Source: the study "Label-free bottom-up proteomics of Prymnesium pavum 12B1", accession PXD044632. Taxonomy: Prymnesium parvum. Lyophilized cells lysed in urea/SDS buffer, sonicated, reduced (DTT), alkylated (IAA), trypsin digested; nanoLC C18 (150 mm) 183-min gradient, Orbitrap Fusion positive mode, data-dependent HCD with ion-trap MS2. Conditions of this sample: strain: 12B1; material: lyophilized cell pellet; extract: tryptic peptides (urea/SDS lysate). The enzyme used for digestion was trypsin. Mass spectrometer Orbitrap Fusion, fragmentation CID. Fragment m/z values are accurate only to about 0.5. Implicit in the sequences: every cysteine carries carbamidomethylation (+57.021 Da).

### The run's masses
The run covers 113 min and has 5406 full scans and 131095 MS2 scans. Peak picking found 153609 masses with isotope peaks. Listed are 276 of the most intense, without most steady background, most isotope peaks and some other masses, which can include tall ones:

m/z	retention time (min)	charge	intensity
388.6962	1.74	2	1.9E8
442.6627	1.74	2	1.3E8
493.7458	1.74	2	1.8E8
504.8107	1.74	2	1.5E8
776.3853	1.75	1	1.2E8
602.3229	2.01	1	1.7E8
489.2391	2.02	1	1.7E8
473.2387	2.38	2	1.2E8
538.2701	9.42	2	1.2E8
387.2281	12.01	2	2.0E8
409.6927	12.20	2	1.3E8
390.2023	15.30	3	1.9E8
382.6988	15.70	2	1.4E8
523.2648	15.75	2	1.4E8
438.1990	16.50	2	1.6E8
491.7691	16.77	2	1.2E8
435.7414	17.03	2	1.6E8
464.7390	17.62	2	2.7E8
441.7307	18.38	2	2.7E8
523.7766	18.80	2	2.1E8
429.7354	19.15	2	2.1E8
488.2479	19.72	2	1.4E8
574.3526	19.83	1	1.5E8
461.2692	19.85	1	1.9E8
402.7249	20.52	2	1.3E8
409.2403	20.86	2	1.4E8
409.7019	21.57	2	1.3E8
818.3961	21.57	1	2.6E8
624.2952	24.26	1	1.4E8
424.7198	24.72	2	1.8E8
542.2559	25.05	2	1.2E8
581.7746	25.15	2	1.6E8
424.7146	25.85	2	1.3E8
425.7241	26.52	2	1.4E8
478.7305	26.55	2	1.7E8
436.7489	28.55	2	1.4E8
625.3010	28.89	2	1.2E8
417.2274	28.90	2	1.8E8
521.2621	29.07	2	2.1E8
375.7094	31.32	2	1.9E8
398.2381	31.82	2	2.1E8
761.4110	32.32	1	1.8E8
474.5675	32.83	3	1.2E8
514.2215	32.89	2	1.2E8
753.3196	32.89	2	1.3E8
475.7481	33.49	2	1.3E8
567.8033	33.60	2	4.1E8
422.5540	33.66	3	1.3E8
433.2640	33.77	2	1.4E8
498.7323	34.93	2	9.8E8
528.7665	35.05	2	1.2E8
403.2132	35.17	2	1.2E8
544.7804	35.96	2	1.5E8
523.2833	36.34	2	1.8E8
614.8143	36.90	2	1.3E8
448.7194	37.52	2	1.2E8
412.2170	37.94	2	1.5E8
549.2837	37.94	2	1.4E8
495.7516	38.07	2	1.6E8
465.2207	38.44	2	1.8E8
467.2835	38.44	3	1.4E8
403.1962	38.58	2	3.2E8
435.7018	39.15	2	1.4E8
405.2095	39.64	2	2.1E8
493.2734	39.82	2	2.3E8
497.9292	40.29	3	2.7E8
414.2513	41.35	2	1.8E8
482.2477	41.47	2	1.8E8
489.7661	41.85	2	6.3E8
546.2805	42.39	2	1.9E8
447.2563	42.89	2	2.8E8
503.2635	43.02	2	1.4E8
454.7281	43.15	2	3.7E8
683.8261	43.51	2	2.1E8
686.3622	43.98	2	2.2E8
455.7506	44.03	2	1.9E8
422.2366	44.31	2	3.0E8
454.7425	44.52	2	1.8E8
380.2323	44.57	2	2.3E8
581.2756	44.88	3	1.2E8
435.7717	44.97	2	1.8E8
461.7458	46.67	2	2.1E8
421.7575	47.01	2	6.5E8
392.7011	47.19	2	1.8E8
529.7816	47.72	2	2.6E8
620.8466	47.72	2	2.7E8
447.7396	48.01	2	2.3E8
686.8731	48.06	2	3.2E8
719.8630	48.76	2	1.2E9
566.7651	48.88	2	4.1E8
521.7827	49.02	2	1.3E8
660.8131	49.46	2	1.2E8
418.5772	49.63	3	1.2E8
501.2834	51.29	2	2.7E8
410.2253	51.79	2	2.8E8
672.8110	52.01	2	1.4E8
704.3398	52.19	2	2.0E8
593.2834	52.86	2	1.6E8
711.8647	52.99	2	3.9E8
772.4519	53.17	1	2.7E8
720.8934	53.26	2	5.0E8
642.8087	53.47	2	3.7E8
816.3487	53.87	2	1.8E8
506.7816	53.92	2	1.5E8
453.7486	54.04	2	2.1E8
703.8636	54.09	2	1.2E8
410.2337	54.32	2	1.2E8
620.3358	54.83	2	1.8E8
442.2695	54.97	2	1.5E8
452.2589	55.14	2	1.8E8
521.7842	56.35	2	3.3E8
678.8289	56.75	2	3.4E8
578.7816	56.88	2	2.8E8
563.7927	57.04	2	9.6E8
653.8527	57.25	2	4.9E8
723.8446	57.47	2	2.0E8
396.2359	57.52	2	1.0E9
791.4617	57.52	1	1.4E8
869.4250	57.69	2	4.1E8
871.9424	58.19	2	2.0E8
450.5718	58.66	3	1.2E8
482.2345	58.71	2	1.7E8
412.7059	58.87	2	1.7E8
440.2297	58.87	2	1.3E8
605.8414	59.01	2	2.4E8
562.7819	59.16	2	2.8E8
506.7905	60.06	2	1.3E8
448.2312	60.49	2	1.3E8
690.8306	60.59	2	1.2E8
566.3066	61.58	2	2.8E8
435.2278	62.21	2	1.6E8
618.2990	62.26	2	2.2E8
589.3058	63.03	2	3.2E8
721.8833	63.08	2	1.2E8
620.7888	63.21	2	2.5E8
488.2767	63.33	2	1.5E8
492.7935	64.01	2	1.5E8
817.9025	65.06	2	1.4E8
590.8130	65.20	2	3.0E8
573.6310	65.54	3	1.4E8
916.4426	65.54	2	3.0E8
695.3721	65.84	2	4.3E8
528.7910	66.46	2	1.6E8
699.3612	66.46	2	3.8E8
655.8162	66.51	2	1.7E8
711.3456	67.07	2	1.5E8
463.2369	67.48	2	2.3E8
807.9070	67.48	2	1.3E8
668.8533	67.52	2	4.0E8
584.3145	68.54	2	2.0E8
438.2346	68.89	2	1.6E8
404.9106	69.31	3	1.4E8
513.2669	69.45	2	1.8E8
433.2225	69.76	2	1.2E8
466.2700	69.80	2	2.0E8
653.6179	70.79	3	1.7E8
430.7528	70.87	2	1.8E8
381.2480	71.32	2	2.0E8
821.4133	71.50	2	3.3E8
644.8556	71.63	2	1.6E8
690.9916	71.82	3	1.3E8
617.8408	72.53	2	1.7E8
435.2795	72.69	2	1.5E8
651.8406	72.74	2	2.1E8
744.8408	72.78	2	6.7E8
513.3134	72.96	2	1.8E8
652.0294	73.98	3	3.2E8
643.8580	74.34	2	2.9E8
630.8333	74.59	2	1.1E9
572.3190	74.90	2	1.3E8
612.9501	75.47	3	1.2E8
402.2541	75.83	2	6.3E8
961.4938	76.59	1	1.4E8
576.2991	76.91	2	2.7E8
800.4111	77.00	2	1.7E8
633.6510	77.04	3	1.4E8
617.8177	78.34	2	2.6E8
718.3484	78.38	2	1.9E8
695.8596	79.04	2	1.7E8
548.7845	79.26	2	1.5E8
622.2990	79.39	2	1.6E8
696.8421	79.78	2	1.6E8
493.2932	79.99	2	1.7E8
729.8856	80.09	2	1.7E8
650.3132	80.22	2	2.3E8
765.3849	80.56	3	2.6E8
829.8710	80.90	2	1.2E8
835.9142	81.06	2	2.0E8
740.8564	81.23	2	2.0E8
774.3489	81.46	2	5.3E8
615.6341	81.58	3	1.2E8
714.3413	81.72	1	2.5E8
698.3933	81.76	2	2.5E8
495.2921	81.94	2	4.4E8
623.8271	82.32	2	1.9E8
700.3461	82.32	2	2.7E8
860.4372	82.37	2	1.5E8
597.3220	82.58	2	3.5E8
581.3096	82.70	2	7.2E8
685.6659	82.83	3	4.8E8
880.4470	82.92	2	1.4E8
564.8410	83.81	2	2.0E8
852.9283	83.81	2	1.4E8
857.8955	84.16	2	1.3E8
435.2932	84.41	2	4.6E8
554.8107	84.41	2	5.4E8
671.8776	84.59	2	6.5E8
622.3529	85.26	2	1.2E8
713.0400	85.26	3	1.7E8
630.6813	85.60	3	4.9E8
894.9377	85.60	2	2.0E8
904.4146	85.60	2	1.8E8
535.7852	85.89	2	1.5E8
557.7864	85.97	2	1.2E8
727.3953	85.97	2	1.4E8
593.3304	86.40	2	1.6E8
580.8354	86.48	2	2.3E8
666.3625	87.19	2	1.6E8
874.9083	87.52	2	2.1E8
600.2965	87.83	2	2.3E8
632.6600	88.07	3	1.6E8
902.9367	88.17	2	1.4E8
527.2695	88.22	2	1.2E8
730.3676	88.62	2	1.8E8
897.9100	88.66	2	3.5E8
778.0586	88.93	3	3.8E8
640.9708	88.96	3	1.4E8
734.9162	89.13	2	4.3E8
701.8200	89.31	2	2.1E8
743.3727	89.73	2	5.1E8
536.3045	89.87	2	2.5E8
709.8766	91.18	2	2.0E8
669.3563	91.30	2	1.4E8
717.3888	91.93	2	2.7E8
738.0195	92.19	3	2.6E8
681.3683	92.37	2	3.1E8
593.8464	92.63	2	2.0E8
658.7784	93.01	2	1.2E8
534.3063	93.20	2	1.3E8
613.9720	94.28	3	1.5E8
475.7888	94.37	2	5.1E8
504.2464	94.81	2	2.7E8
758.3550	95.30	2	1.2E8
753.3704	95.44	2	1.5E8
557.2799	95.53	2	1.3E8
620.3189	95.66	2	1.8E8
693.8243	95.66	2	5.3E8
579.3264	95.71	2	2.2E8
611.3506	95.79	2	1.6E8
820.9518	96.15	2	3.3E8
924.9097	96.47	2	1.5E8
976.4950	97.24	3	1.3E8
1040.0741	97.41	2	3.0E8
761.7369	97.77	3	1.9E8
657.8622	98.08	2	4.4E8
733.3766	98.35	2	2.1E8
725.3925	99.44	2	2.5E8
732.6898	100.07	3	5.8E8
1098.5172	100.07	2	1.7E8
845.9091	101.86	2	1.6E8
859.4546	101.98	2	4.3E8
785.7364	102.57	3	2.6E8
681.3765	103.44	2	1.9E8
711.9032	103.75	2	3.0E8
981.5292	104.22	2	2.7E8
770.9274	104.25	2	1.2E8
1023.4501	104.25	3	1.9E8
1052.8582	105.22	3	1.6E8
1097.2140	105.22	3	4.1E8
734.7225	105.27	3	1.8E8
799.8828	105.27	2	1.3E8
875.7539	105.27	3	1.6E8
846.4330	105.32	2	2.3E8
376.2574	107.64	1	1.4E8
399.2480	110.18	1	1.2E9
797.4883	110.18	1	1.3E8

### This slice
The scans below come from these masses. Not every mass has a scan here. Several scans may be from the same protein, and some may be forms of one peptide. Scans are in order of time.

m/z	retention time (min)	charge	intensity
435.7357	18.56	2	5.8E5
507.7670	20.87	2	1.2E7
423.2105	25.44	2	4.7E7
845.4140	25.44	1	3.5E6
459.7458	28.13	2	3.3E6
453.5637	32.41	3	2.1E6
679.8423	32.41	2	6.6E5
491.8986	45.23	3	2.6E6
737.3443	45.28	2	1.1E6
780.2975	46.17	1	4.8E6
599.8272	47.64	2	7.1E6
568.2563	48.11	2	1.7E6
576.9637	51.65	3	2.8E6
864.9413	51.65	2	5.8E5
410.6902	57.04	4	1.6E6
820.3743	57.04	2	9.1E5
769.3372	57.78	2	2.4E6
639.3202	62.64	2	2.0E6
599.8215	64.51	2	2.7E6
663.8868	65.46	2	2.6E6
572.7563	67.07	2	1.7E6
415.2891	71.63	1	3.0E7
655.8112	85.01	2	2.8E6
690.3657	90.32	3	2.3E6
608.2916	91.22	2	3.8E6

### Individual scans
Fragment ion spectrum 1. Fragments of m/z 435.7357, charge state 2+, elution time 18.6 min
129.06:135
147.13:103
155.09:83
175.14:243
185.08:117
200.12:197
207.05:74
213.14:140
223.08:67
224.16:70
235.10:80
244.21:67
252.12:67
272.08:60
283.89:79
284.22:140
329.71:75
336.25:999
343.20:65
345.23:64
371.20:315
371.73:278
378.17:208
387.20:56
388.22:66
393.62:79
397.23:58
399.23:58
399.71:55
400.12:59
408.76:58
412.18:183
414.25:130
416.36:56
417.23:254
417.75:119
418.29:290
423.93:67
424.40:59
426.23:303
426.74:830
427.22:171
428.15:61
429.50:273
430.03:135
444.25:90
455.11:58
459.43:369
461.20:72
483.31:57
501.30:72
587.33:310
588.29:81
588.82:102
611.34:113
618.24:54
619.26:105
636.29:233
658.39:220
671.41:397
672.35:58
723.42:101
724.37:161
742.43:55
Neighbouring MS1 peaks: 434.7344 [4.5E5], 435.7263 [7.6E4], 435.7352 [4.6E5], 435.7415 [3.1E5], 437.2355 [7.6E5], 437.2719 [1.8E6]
Best hit: DPAQAQLK, probability 99%
Fragment matches:
mz,ion
129.06,y1-H2O
147.13,y1
185.08,a2
213.14,b2
284.22,b3
329.71,y6 2+
371.20,y3-NH3
388.22,y3
412.18,b4
426.74,precursor-H2O 2+
459.43,y4
483.31,b5
587.33,y5
588.29,y5 13C
611.34,b6
658.39,y6
724.37,b7

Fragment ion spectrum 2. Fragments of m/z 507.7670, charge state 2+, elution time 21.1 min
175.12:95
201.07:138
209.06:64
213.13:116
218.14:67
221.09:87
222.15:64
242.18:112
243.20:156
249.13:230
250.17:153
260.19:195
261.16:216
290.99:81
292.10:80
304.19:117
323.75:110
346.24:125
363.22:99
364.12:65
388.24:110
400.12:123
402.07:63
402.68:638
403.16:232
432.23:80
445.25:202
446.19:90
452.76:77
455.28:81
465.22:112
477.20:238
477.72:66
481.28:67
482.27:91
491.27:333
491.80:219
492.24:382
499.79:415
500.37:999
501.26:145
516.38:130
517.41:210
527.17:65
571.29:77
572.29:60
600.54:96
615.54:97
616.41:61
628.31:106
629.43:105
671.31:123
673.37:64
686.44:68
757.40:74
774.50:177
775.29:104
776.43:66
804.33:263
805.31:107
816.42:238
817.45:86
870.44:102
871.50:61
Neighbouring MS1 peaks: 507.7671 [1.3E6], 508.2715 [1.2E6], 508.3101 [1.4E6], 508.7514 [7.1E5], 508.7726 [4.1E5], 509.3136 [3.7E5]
Best hit: unidentified

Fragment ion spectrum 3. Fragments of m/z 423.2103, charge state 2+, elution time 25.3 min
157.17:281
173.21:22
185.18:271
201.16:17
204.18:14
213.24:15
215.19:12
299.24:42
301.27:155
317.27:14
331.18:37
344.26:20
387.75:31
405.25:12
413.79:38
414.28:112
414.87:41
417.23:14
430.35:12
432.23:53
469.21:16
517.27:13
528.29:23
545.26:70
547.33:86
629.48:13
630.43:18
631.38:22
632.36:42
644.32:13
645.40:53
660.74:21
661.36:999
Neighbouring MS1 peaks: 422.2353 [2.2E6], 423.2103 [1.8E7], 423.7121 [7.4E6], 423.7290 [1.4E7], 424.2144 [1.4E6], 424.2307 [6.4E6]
Best hit: AINDMPGK, probability 99%
Fragment matches:
mz,ion
157.17,a2
185.18,b2
204.18,y2
299.24,b3
301.27,y3
331.18,y6 2+
387.75,y7 2+
432.23,y4
528.29,b5-NH3
545.26,b5
547.33,y5
661.36,y6

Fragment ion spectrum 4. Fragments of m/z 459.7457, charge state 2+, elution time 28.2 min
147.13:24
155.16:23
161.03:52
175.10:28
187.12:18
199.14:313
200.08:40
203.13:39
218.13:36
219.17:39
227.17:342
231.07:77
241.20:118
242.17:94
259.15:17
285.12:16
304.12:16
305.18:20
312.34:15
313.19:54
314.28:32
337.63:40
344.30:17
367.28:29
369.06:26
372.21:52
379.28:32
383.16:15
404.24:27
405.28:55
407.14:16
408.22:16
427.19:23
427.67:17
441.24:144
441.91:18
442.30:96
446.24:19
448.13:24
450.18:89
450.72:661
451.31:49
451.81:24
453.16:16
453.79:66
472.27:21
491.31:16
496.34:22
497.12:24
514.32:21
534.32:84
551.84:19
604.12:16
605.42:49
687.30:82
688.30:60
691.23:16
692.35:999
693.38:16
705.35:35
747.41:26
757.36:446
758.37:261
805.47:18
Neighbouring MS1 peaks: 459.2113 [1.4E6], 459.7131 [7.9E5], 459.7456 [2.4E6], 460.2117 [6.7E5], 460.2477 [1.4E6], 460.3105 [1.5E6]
Best hit: LLSAETER, probability 99%
Fragment matches:
mz,ion
175.10,y1
199.14,a2
227.17,b2
314.28,b3
367.28,b4-H2O
405.28,y3
450.72,precursor-H2O 2+
496.34,b5-H2O
514.32,b5
534.32,y4
605.42,y5
692.35,y6
693.38,y6 13C

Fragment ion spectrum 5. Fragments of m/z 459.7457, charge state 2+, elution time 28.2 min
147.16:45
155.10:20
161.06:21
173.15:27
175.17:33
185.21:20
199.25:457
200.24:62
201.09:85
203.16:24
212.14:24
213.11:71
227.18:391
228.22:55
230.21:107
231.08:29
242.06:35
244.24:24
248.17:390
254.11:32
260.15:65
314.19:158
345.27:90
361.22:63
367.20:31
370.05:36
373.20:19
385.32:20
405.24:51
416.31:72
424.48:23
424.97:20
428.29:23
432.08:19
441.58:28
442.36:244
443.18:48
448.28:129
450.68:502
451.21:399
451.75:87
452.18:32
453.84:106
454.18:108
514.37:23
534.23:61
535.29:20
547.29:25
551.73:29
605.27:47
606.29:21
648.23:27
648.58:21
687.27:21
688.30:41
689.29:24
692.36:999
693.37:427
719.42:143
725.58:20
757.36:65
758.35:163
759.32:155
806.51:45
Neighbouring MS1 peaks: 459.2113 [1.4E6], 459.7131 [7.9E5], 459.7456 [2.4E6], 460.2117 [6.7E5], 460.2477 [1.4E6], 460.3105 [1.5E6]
Same precursor as scan 4 and at about the same time. Recurring here: scan 4's b2, b3, b5, y1, y3, y4, y5 and y6.
Best hit: LLSAETER, probability 95%
Fragment matches:
mz,ion
175.17,y1
199.25,a2
227.18,b2
314.19,b3
367.20,b4-H2O
385.32,b4
405.24,y3
450.68,precursor-H2O 2+
514.37,b5
534.23,y4
535.29,y4 13C
605.27,y5
606.29,y5 13C
692.36,y6
693.37,y6 13C

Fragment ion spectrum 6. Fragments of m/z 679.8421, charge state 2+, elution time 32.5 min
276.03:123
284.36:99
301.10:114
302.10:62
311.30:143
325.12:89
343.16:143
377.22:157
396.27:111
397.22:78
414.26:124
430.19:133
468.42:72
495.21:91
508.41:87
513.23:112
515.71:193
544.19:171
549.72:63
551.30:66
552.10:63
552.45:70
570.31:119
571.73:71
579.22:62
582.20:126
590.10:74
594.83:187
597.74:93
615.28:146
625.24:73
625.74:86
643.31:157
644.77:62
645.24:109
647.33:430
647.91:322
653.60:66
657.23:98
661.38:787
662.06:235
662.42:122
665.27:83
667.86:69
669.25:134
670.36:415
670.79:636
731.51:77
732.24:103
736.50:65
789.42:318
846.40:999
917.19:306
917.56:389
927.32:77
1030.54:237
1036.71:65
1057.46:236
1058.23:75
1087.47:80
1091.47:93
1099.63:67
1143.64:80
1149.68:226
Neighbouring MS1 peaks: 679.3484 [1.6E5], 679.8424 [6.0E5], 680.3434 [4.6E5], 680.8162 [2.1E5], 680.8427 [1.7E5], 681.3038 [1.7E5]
Best hit: AVSALAGGSHMTTR, probability 99%
Fragment matches:
mz,ion
377.22,y3
414.26,a5
508.41,y4
513.23,b6
515.71,y10 2+
551.30,y11 2+
552.45,b7-H2O
570.31,b7
594.83,y12 2+
645.24,y5
670.79,precursor-H2O 2+
732.24,y6
789.42,y7
846.40,y8
917.56,y9
1030.54,y10

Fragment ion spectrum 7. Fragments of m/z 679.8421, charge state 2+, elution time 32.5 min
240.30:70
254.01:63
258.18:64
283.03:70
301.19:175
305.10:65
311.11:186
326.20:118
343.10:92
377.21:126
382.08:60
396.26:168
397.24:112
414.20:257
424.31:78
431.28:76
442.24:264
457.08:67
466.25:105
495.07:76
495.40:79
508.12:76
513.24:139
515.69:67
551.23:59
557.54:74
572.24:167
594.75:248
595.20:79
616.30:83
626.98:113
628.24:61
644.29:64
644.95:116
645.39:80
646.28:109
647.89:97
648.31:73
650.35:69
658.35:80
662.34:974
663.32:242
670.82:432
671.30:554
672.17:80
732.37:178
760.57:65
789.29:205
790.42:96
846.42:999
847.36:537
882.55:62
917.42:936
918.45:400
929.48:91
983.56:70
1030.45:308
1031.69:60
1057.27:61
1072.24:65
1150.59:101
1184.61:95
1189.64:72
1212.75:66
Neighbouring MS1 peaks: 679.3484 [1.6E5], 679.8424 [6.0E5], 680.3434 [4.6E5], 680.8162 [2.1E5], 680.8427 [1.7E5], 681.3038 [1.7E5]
Same precursor as scan 6 and at about the same time. Shared peaks include that scan's y6, y7, y8, y9, y10, y10 2+, y11 2+ and y12 2+.
Best hit: AVSALAGGSHMTTR, probability 99%
Fragment matches:
mz,ion
301.19,a4
311.11,b4-H2O
377.21,y3
414.20,a5
424.31,b5-H2O
442.24,b5
495.40,b6-H2O
508.12,y4
513.24,b6
515.69,y10 2+
551.23,y11 2+
594.75,y12 2+
628.24,y5-NH3
644.29,y13 2+
645.39,y5
670.82,precursor-H2O 2+
732.37,y6
789.29,y7
790.42,y7 13C
846.42,y8
847.36,y8 13C
917.42,y9
918.45,y9 13C
1030.45,y10
1184.61,b13

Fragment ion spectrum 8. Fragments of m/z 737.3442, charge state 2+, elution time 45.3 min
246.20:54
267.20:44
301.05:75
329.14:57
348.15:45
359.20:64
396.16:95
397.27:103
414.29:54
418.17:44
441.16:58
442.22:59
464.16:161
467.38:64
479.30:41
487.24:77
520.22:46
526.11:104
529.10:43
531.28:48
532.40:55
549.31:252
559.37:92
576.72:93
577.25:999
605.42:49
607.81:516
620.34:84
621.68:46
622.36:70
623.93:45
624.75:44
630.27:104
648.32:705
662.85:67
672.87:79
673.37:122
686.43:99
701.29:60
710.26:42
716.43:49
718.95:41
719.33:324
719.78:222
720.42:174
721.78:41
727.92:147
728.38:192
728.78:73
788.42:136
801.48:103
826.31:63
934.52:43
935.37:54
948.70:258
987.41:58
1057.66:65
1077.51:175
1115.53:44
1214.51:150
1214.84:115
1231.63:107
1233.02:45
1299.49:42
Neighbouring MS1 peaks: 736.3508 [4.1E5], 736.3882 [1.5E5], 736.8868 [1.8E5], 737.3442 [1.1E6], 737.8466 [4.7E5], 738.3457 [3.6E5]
Best hit: MQHEFDQAQLAR, probability 99%
Fragment matches:
mz,ion
246.20,y2
359.20,y3
397.27,b3
487.24,y4
526.11,b4
607.81,y10 2+
673.37,b5
686.43,y6
728.38,precursor-H2O 2+
788.42,b6
801.48,y7
948.70,y8
987.41,b8
1077.51,y9
1115.53,b9
1214.51,y10
1299.49,b11

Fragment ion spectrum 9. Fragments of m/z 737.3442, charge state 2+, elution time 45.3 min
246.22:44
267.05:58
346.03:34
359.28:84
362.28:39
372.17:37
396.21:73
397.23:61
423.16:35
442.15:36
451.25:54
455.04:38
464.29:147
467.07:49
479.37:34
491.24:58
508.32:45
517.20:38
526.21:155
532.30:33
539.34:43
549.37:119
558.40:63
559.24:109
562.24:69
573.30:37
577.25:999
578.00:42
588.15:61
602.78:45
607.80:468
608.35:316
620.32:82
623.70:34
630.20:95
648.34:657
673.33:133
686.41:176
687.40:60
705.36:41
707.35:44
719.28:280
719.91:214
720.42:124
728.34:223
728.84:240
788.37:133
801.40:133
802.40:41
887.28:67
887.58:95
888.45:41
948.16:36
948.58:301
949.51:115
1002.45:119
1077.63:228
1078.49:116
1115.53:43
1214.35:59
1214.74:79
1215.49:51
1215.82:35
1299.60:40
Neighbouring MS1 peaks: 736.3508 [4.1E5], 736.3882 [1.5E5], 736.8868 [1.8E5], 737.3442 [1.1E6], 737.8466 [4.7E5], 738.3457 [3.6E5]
Same precursor as scan 8 and at about the same time. The peaks in common include that scan's y2, y3, y6, y7, y8, y9, y10 and y10 2+.
Best hit: MQHEFDQAQLAR, probability 99%
Fragment matches:
mz,ion
246.22,y2
359.28,y3
397.23,b3
508.32,b4-H2O
526.21,b4
539.34,y9 2+
558.40,y5
607.80,y10 2+
673.33,b5
686.41,y6
687.40,y6 13C
728.34,precursor-H2O 2+
788.37,b6
801.40,y7
802.40,y7 13C
948.58,y8
949.51,y8 13C
1077.63,y9
1078.49,y9 13C
1115.53,b9
1214.74,y10
1299.60,b11

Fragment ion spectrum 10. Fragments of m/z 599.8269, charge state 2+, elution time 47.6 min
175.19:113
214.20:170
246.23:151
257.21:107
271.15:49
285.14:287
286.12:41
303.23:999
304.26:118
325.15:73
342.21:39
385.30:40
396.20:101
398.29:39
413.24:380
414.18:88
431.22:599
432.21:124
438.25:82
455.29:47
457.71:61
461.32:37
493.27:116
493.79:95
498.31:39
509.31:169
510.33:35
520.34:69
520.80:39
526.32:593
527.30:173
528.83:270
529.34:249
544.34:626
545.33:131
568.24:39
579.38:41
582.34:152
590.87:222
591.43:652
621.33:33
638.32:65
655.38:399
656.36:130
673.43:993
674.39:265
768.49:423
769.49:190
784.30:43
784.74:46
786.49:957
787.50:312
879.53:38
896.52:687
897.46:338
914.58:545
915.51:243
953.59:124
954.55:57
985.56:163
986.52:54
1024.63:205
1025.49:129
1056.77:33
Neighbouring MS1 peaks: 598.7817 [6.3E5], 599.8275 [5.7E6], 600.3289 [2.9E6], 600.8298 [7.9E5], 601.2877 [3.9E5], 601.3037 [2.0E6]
Best hit: AAAAQLELQGAR, probability 99%
Fragment matches:
mz,ion
175.19,y1
214.20,b3
246.23,y2
257.21,a4
285.14,b4
303.23,y3
385.30,a5
396.20,b5-NH3
413.24,b5
414.18,b5 13C
431.22,y4
432.21,y4 13C
457.71,y8 2+
493.27,y9 2+
498.31,a6
509.31,b6-NH3
510.33,b6-NH3 13C
526.32,b6 or y5-H2O
528.83,y10 2+
544.34,y5
545.33,y5 13C
590.87,precursor-H2O 2+
638.32,b7-NH3
655.38,b7
673.43,y6
674.39,y6 13C
768.49,b8
786.49,y7
787.50,y7 13C
879.53,b9-NH3
896.52,b9
897.46,b9 13C
914.58,y8
915.51,y8 13C
953.59,b10
954.55,b10 13C
985.56,y9
986.52,y9 13C
1024.63,b11
1025.49,b11 13C
1056.77,y10

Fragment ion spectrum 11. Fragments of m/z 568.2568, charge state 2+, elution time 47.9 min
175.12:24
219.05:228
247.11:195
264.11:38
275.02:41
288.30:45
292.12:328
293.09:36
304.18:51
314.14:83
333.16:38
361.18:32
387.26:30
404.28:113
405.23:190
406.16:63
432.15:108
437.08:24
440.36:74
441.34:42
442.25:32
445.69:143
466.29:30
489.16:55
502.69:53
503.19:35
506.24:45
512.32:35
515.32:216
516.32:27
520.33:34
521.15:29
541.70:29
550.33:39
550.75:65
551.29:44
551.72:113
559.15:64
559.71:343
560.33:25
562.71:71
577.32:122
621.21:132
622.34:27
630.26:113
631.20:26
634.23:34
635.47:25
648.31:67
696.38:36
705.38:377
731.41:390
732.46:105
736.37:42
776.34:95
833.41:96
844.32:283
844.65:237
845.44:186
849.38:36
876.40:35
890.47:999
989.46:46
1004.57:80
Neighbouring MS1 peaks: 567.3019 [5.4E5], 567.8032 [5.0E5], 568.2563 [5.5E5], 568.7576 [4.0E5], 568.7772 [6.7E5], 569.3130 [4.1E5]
Best hit: MCITDPEAAK, probability 99%
Fragment matches:
mz,ion
264.11,a2
292.12,b2
387.26,b3-H2O
405.23,b3
406.16,b3 13C
506.24,b4
515.32,y5
516.32,y5 13C
559.71,precursor-H2O 2+
621.21,b5
622.34,b5 13C
630.26,y6
631.20,y6 13C
731.41,y7
732.46,y7 13C
844.32,y8
989.46,b9
1004.57,y9

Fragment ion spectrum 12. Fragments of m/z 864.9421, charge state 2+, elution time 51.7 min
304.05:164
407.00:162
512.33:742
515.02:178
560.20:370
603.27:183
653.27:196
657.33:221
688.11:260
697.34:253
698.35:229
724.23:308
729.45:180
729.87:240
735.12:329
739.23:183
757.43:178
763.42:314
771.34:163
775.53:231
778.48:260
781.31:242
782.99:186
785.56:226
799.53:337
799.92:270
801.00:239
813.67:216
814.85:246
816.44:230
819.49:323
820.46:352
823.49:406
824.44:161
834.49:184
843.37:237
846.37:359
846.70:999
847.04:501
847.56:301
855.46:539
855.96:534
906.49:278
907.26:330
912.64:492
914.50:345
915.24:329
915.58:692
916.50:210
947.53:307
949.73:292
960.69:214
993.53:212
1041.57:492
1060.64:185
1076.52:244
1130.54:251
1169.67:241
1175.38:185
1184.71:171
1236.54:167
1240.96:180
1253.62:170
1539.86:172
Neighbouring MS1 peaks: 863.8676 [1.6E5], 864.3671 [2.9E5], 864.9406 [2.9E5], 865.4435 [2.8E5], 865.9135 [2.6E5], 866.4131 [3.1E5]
Best hit: ATSSAAAQELTSVHTVR, probability 99%
Fragment matches:
mz,ion
512.33,y4
560.20,b7
799.53,y7
855.46,precursor-H2O 2+
912.64,y8
1041.57,y9
1169.67,y10
1240.96,y11
1539.86,y15-NH3

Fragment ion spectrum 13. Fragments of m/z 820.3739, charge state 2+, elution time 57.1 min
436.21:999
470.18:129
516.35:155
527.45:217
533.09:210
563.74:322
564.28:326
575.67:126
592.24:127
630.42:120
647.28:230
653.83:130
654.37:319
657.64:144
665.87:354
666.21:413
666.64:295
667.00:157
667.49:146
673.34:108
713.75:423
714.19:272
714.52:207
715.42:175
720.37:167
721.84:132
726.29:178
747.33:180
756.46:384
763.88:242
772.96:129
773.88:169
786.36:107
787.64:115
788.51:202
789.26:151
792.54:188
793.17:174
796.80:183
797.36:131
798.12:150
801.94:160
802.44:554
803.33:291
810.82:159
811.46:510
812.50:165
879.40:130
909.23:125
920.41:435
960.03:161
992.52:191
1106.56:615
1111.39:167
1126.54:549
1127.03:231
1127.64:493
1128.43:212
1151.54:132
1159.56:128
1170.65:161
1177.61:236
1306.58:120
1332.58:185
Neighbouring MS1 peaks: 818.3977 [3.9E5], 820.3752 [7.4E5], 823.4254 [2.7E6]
Best hit: LPDHAWSSFEAHDK, probability 99%
Fragment matches:
mz,ion
470.18,y4
516.35,b5-H2O
720.37,b6
763.88,y13 2+
811.46,precursor-H2O 2+
920.41,y8
1106.56,y9
1159.56,y10-H2O
1170.65,b10
1177.61,y10

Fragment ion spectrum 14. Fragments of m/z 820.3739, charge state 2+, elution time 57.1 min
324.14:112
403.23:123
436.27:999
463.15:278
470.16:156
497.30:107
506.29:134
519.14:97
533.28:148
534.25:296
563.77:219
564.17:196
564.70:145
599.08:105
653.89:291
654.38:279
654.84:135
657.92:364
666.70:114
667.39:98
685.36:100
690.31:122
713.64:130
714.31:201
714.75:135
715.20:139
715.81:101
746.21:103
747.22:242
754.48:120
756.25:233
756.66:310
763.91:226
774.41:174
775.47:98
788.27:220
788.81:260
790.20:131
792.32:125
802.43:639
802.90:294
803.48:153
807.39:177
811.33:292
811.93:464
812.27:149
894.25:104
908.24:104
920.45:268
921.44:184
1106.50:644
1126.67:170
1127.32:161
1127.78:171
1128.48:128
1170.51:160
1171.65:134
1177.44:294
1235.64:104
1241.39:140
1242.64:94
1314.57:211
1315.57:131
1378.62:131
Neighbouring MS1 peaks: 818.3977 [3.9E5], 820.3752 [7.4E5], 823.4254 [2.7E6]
Same precursor as scan 13 and at about the same time. Shared peaks include that scan's b10, y4, y8, y9, y10 and y13 2+.
Best hit: LPDHAWSSFEAHDK, probability 99%
Fragment matches:
mz,ion
463.15,b4
470.16,y4
506.29,a5
534.25,b5
657.92,y11 2+
746.21,y6
763.91,y13 2+
807.39,b7
811.33,precursor-H2O 2+
894.25,b8
920.45,y8
921.44,y8 13C
1106.50,y9
1170.51,b10
1171.65,b10 13C
1177.44,y10
1314.57,y11
1315.57,y11 13C
1378.62,b12

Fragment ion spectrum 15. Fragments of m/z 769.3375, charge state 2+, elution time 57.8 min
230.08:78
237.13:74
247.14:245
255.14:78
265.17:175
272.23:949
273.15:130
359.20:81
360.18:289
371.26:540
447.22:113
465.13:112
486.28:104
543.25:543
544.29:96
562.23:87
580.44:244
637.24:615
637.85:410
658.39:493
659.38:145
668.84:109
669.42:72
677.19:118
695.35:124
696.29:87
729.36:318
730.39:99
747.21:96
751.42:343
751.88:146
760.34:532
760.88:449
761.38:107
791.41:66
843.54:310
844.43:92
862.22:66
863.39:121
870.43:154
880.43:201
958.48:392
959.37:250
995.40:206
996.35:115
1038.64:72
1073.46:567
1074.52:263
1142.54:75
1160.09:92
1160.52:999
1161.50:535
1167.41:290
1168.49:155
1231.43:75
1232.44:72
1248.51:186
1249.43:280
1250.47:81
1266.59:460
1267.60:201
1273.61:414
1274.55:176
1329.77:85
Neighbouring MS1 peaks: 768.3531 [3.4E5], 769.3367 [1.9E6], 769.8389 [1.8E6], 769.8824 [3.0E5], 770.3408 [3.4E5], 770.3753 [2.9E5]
Best hit: YTLSDDNADGDVPR, probability 99%
Fragment matches:
mz,ion
237.13,a2
247.14,b2-H2O
255.14,y2-NH3
265.17,b2
272.23,y2
360.18,b3-H2O
371.26,y3
447.22,b4-H2O
465.13,b4
486.28,y4
543.25,y5
544.29,y5 13C
562.23,b5-H2O
580.44,b5
637.24,y12 2+
658.39,y6
659.38,y6 13C
695.35,b6
729.36,y7
730.39,y7 13C
760.34,precursor-H2O 2+
791.41,b7-H2O
843.54,y8
844.43,y8 13C
863.39,b8-NH3
880.43,b8
958.48,y9
959.37,y9 13C
995.40,b9
996.35,b9 13C
1073.46,y10
1074.52,y10 13C
1142.54,y11-H2O
1160.52,y11
1161.50,y11 13C
1167.41,b11
1168.49,b11 13C
1248.51,b12-H2O
1249.43,b12-NH3
1250.47,b12-NH3 13C
1266.59,b12
1267.60,b12 13C
1273.61,y12
1274.55,y12 13C

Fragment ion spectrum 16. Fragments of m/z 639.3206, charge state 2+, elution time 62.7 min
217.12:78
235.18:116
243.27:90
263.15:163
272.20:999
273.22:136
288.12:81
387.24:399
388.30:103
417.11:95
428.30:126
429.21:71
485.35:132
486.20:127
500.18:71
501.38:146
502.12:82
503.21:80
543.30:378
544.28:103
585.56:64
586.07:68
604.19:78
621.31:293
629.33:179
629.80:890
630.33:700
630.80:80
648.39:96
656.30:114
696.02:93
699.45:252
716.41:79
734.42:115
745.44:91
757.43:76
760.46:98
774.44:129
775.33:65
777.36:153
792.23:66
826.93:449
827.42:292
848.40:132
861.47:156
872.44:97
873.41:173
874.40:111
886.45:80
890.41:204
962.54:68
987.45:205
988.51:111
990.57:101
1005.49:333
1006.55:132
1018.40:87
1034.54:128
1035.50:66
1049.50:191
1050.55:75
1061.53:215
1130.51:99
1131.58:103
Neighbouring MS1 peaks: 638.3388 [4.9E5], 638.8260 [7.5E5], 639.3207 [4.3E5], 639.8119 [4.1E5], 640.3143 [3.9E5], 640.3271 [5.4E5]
Best hit: SEAETMQLQLK, probability 99%
Fragment matches:
mz,ion
217.12,b2
288.12,b3
388.30,y3
417.11,b4
500.18,b5-H2O
501.38,y4
621.31,a6
629.33,y5
630.33,precursor-H2O 2+
760.46,y6
777.36,b7
861.47,y7
872.44,b8-H2O
873.41,b8-NH3
874.40,b8-NH3 13C
890.41,b8
990.57,y8
1018.40,b9
1061.53,y9
1131.58,b10

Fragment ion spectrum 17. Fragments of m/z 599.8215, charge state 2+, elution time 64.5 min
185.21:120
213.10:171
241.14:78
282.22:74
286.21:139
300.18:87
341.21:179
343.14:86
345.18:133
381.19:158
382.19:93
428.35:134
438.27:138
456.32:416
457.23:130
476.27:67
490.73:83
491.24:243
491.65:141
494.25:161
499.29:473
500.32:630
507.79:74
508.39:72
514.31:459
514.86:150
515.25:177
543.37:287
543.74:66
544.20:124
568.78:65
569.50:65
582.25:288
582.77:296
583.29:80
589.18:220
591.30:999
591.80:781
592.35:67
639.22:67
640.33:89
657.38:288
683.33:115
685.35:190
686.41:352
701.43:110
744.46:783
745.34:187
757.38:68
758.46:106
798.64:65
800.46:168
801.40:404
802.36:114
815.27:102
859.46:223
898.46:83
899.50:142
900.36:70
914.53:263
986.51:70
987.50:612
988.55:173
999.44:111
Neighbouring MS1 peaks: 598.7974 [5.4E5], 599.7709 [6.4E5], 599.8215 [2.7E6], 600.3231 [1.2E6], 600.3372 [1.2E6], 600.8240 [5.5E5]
Best hit: VLSVDGEPLGGR, probability 90%
Fragment matches:
mz,ion
185.21,a2
213.10,b2
282.22,b3-H2O
300.18,b3
343.14,y7 2+
381.19,b4-H2O
499.29,y5
514.31,b5
591.30,precursor-H2O 2+
591.80,precursor-NH3 2+
685.35,y7
800.46,y8
899.50,y9
900.36,y9 13C
986.51,y10

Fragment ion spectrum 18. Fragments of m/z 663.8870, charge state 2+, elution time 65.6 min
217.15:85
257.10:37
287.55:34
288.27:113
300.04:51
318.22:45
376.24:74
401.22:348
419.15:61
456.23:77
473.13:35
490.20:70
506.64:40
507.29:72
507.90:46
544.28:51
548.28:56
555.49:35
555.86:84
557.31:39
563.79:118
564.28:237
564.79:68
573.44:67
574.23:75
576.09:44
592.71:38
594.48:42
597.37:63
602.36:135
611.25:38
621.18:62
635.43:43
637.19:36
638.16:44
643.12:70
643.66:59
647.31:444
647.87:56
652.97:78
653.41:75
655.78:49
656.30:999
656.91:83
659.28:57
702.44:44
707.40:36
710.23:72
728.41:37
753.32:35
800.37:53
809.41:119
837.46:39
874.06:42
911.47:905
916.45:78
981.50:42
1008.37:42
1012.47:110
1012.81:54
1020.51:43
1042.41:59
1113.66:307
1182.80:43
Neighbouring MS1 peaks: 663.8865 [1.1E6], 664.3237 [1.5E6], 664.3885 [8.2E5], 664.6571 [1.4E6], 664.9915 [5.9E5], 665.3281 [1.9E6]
Best hit: none found

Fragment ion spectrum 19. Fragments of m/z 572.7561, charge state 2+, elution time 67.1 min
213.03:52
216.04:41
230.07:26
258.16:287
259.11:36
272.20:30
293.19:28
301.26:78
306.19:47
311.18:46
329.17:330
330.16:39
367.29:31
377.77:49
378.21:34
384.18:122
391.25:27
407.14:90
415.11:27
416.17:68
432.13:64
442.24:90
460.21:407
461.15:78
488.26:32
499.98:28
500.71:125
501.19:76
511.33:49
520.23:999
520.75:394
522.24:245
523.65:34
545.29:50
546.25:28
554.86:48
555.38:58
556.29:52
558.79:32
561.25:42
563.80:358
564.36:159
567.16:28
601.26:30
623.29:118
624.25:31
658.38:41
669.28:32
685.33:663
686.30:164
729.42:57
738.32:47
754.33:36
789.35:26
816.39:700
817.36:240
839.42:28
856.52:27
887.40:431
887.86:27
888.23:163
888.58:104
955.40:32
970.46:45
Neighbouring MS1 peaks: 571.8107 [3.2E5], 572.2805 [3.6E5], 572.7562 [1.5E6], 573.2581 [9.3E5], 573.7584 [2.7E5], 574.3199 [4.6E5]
Best hit: SGLAMYDTMR, probability 99%
Fragment matches:
mz,ion
230.07,a3
258.16,b3
301.26,a4
306.19,y2
311.18,b4-H2O
329.17,b4
407.14,y3
442.24,b5-H2O
460.21,b5
461.15,b5 13C
500.71,y8 2+
520.23,y9-H2O 2+
522.24,y4
563.80,precursor-H2O 2+
623.29,b6
624.25,b6 13C
685.33,y5
686.30,y5 13C
738.32,b7
816.39,y6
817.36,y6 13C
839.42,b8
887.40,y7
970.46,b9

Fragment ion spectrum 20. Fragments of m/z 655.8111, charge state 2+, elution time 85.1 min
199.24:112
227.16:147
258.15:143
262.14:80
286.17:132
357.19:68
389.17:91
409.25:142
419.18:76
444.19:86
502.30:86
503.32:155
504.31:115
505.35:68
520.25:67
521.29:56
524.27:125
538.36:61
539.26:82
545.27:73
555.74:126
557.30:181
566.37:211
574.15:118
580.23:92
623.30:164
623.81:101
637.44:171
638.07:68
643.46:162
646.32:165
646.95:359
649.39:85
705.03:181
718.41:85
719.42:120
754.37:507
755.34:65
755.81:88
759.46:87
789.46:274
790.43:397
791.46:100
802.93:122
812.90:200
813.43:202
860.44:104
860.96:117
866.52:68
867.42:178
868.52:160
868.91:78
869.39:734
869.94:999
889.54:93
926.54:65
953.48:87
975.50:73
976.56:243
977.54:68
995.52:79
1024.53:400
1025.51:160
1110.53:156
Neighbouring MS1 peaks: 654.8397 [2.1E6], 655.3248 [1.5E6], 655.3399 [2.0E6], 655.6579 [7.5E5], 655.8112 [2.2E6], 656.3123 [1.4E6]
Best hit: SLDQLTEDFSR, probability 99%
Fragment matches:
mz,ion
262.14,y2
409.25,y3
444.19,b4
524.27,y4
539.26,b5-H2O
555.74,y9 2+
557.30,b5
646.95,precursor-H2O 2+
754.37,y6
755.34,y6 13C
867.42,y7
995.52,y8
1110.53,y9

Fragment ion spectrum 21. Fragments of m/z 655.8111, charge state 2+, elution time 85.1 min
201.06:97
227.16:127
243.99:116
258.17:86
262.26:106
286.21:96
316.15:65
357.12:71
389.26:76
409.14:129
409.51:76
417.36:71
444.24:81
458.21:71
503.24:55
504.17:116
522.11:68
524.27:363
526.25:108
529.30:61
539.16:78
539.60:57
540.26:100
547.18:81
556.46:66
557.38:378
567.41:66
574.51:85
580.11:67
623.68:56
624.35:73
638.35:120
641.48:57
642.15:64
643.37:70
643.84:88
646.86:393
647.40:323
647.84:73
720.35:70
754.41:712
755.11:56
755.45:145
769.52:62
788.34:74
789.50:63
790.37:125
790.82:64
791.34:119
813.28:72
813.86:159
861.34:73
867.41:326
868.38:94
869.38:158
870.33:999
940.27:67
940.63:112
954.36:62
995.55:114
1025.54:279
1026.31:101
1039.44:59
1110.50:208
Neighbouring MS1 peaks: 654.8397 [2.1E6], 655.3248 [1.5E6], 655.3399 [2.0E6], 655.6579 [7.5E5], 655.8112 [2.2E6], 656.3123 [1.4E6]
The same precursor as scan 20 and at about the same time. Recurring here: scan 20's b5, y2, y3, y4, y6, y7, y8 and y9.
Best hit: SLDQLTEDFSR, probability 99%
Fragment matches:
mz,ion
201.06,b2
262.26,y2
316.15,b3
409.14,y3
444.24,b4
524.27,y4
529.30,a5
540.26,b5-NH3
557.38,b5
641.48,b6-NH3
646.86,precursor-H2O 2+
754.41,y6
769.52,b7-H2O
867.41,y7
868.38,y7 13C
995.55,y8
1110.50,y9

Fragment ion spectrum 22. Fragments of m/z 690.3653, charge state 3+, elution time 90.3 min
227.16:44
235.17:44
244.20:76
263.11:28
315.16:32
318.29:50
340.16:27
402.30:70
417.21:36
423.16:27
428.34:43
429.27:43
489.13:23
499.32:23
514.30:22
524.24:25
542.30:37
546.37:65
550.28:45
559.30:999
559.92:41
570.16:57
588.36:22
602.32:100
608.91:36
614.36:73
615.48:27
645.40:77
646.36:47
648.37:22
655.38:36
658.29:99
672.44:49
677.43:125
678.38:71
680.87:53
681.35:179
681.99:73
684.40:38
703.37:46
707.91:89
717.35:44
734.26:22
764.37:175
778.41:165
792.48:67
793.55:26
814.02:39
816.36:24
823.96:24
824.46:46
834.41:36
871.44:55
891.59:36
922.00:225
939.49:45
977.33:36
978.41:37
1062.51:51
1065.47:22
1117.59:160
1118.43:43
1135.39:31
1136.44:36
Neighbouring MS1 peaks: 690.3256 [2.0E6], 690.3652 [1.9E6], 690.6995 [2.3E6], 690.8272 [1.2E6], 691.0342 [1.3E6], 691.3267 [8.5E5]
Best hit: ILTDVIVPAETHTFEVER, probability 99%
Fragment matches:
mz,ion
227.16,b2
542.30,b5
645.40,b12 2+
655.38,b6
658.29,y11 2+
707.91,y12 2+
764.37,y13 2+
814.02,y14 2+
871.44,y15 2+
922.00,y16 2+

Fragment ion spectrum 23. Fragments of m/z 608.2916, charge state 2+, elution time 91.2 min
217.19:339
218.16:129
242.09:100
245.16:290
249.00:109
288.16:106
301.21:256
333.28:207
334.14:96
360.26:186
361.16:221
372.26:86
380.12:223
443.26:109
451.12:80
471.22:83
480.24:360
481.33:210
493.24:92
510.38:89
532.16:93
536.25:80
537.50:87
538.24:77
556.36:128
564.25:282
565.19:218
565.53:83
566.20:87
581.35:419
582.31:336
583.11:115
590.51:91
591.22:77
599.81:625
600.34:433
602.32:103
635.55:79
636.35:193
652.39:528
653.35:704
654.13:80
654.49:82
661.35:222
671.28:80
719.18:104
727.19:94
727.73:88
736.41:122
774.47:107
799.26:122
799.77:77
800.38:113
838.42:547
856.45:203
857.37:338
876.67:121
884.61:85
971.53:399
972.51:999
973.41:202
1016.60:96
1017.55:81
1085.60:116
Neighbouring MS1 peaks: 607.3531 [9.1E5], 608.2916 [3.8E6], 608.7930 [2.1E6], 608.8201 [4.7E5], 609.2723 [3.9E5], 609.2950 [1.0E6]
Best hit: MLDGFATFTGR, probability 99%
Fragment matches:
mz,ion
217.19,a2
245.16,b2
333.28,y3
360.26,b3
480.24,y4
536.25,a5
564.25,b5
581.35,y5
652.39,y6
736.41,b7
856.45,y8
971.53,y9

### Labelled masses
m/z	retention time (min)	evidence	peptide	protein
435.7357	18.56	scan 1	DPAQAQLK	PDZ domain-containing protein (A0AB34ICC3)
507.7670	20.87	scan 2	unknown	-
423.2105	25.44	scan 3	AINDMPGK	Uncharacterized protein (A0AB34J0Z9)
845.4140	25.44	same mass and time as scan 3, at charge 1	AINDMPGK	Uncharacterized protein (A0AB34J0Z9)
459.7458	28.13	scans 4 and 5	LLSAETER	PH domain-containing protein (A0AB34JCS0)
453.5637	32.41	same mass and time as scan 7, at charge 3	AVSALAGGSHMTTR	PDZ domain-containing protein (A0AB34ICC3)
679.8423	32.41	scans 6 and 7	AVSALAGGSHMTTR	PDZ domain-containing protein (A0AB34ICC3)
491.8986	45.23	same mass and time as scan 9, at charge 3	MQHEFDQAQLAR	PH domain-containing protein (A0AB34JCS0)
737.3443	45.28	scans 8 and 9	MQHEFDQAQLAR	PH domain-containing protein (A0AB34JCS0)
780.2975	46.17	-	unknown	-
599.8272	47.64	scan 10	AAAAQLELQGAR	PH domain-containing protein (A0AB34JCS0)
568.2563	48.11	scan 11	MCITDPEAAK	PH domain-containing protein (A0AB34JCS0)
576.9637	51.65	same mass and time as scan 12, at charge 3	ATSSAAAQELTSVHTVR	PDZ domain-containing protein (A0AB34ICC3)
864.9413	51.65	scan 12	ATSSAAAQELTSVHTVR	PDZ domain-containing protein (A0AB34ICC3)
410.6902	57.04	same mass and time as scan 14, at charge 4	LPDHAWSSFEAHDK	Uncharacterized protein (A0AB34J0Z9)
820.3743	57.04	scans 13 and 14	LPDHAWSSFEAHDK	Uncharacterized protein (A0AB34J0Z9)
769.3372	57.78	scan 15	YTLSDDNADGDVPR	PDZ domain-containing protein (A0AB34ICC3)
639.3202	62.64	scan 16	SEAETMQLQLK	PH domain-containing protein (A0AB34JCS0)
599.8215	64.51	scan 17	VLSVDGEPLGGR	PDZ domain-containing protein (A0AB34ICC3)
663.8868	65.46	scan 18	unknown	-
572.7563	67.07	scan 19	SGLAMYDTMR	ATP-dependent Clp protease proteolytic subunit (A0AB34JQA1)
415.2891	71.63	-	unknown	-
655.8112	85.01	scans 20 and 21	SLDQLTEDFSR	ATP-dependent Clp protease proteolytic subunit (A0AB34JQA1)
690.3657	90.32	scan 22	ILTDVIVPAETHTFEVER	PDZ domain-containing protein (A0AB34ICC3)
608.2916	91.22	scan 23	MLDGFATFTGR	ATP-dependent Clp protease proteolytic subunit (A0AB34JQA1)

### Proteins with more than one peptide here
- Scans 1, 6, 7, 12, 15, 17 and 22: 6 peptides of PDZ domain-containing protein (AB1Y20_016815, A0AB34ICC3). These scans cover residues 63-92, 410-417, 472-488, 604-617 and 911-924 of its 925 residues.
- Scans 3, 13 and 14: 2 peptides of Uncharacterized protein (AB1Y20_005869, A0AB34J0Z9). These scans cover residues 30-37 and 86-99 of its 192 residues.
- Scans 4, 5, 8, 9, 10, 11 and 16: 5 peptides of PH domain-containing protein (AB1Y20_002775, A0AB34JCS0). These scans cover residues 122-131, 138-149, 241-252, 286-293 and 334-344 of its 359 residues.
- Scans 19, 20, 21 and 23: 3 peptides of ATP-dependent Clp protease proteolytic subunit (AB1Y20_017738, A0AB34JQA1). These scans cover residues 113-122 and 201-222 of its 250 residues.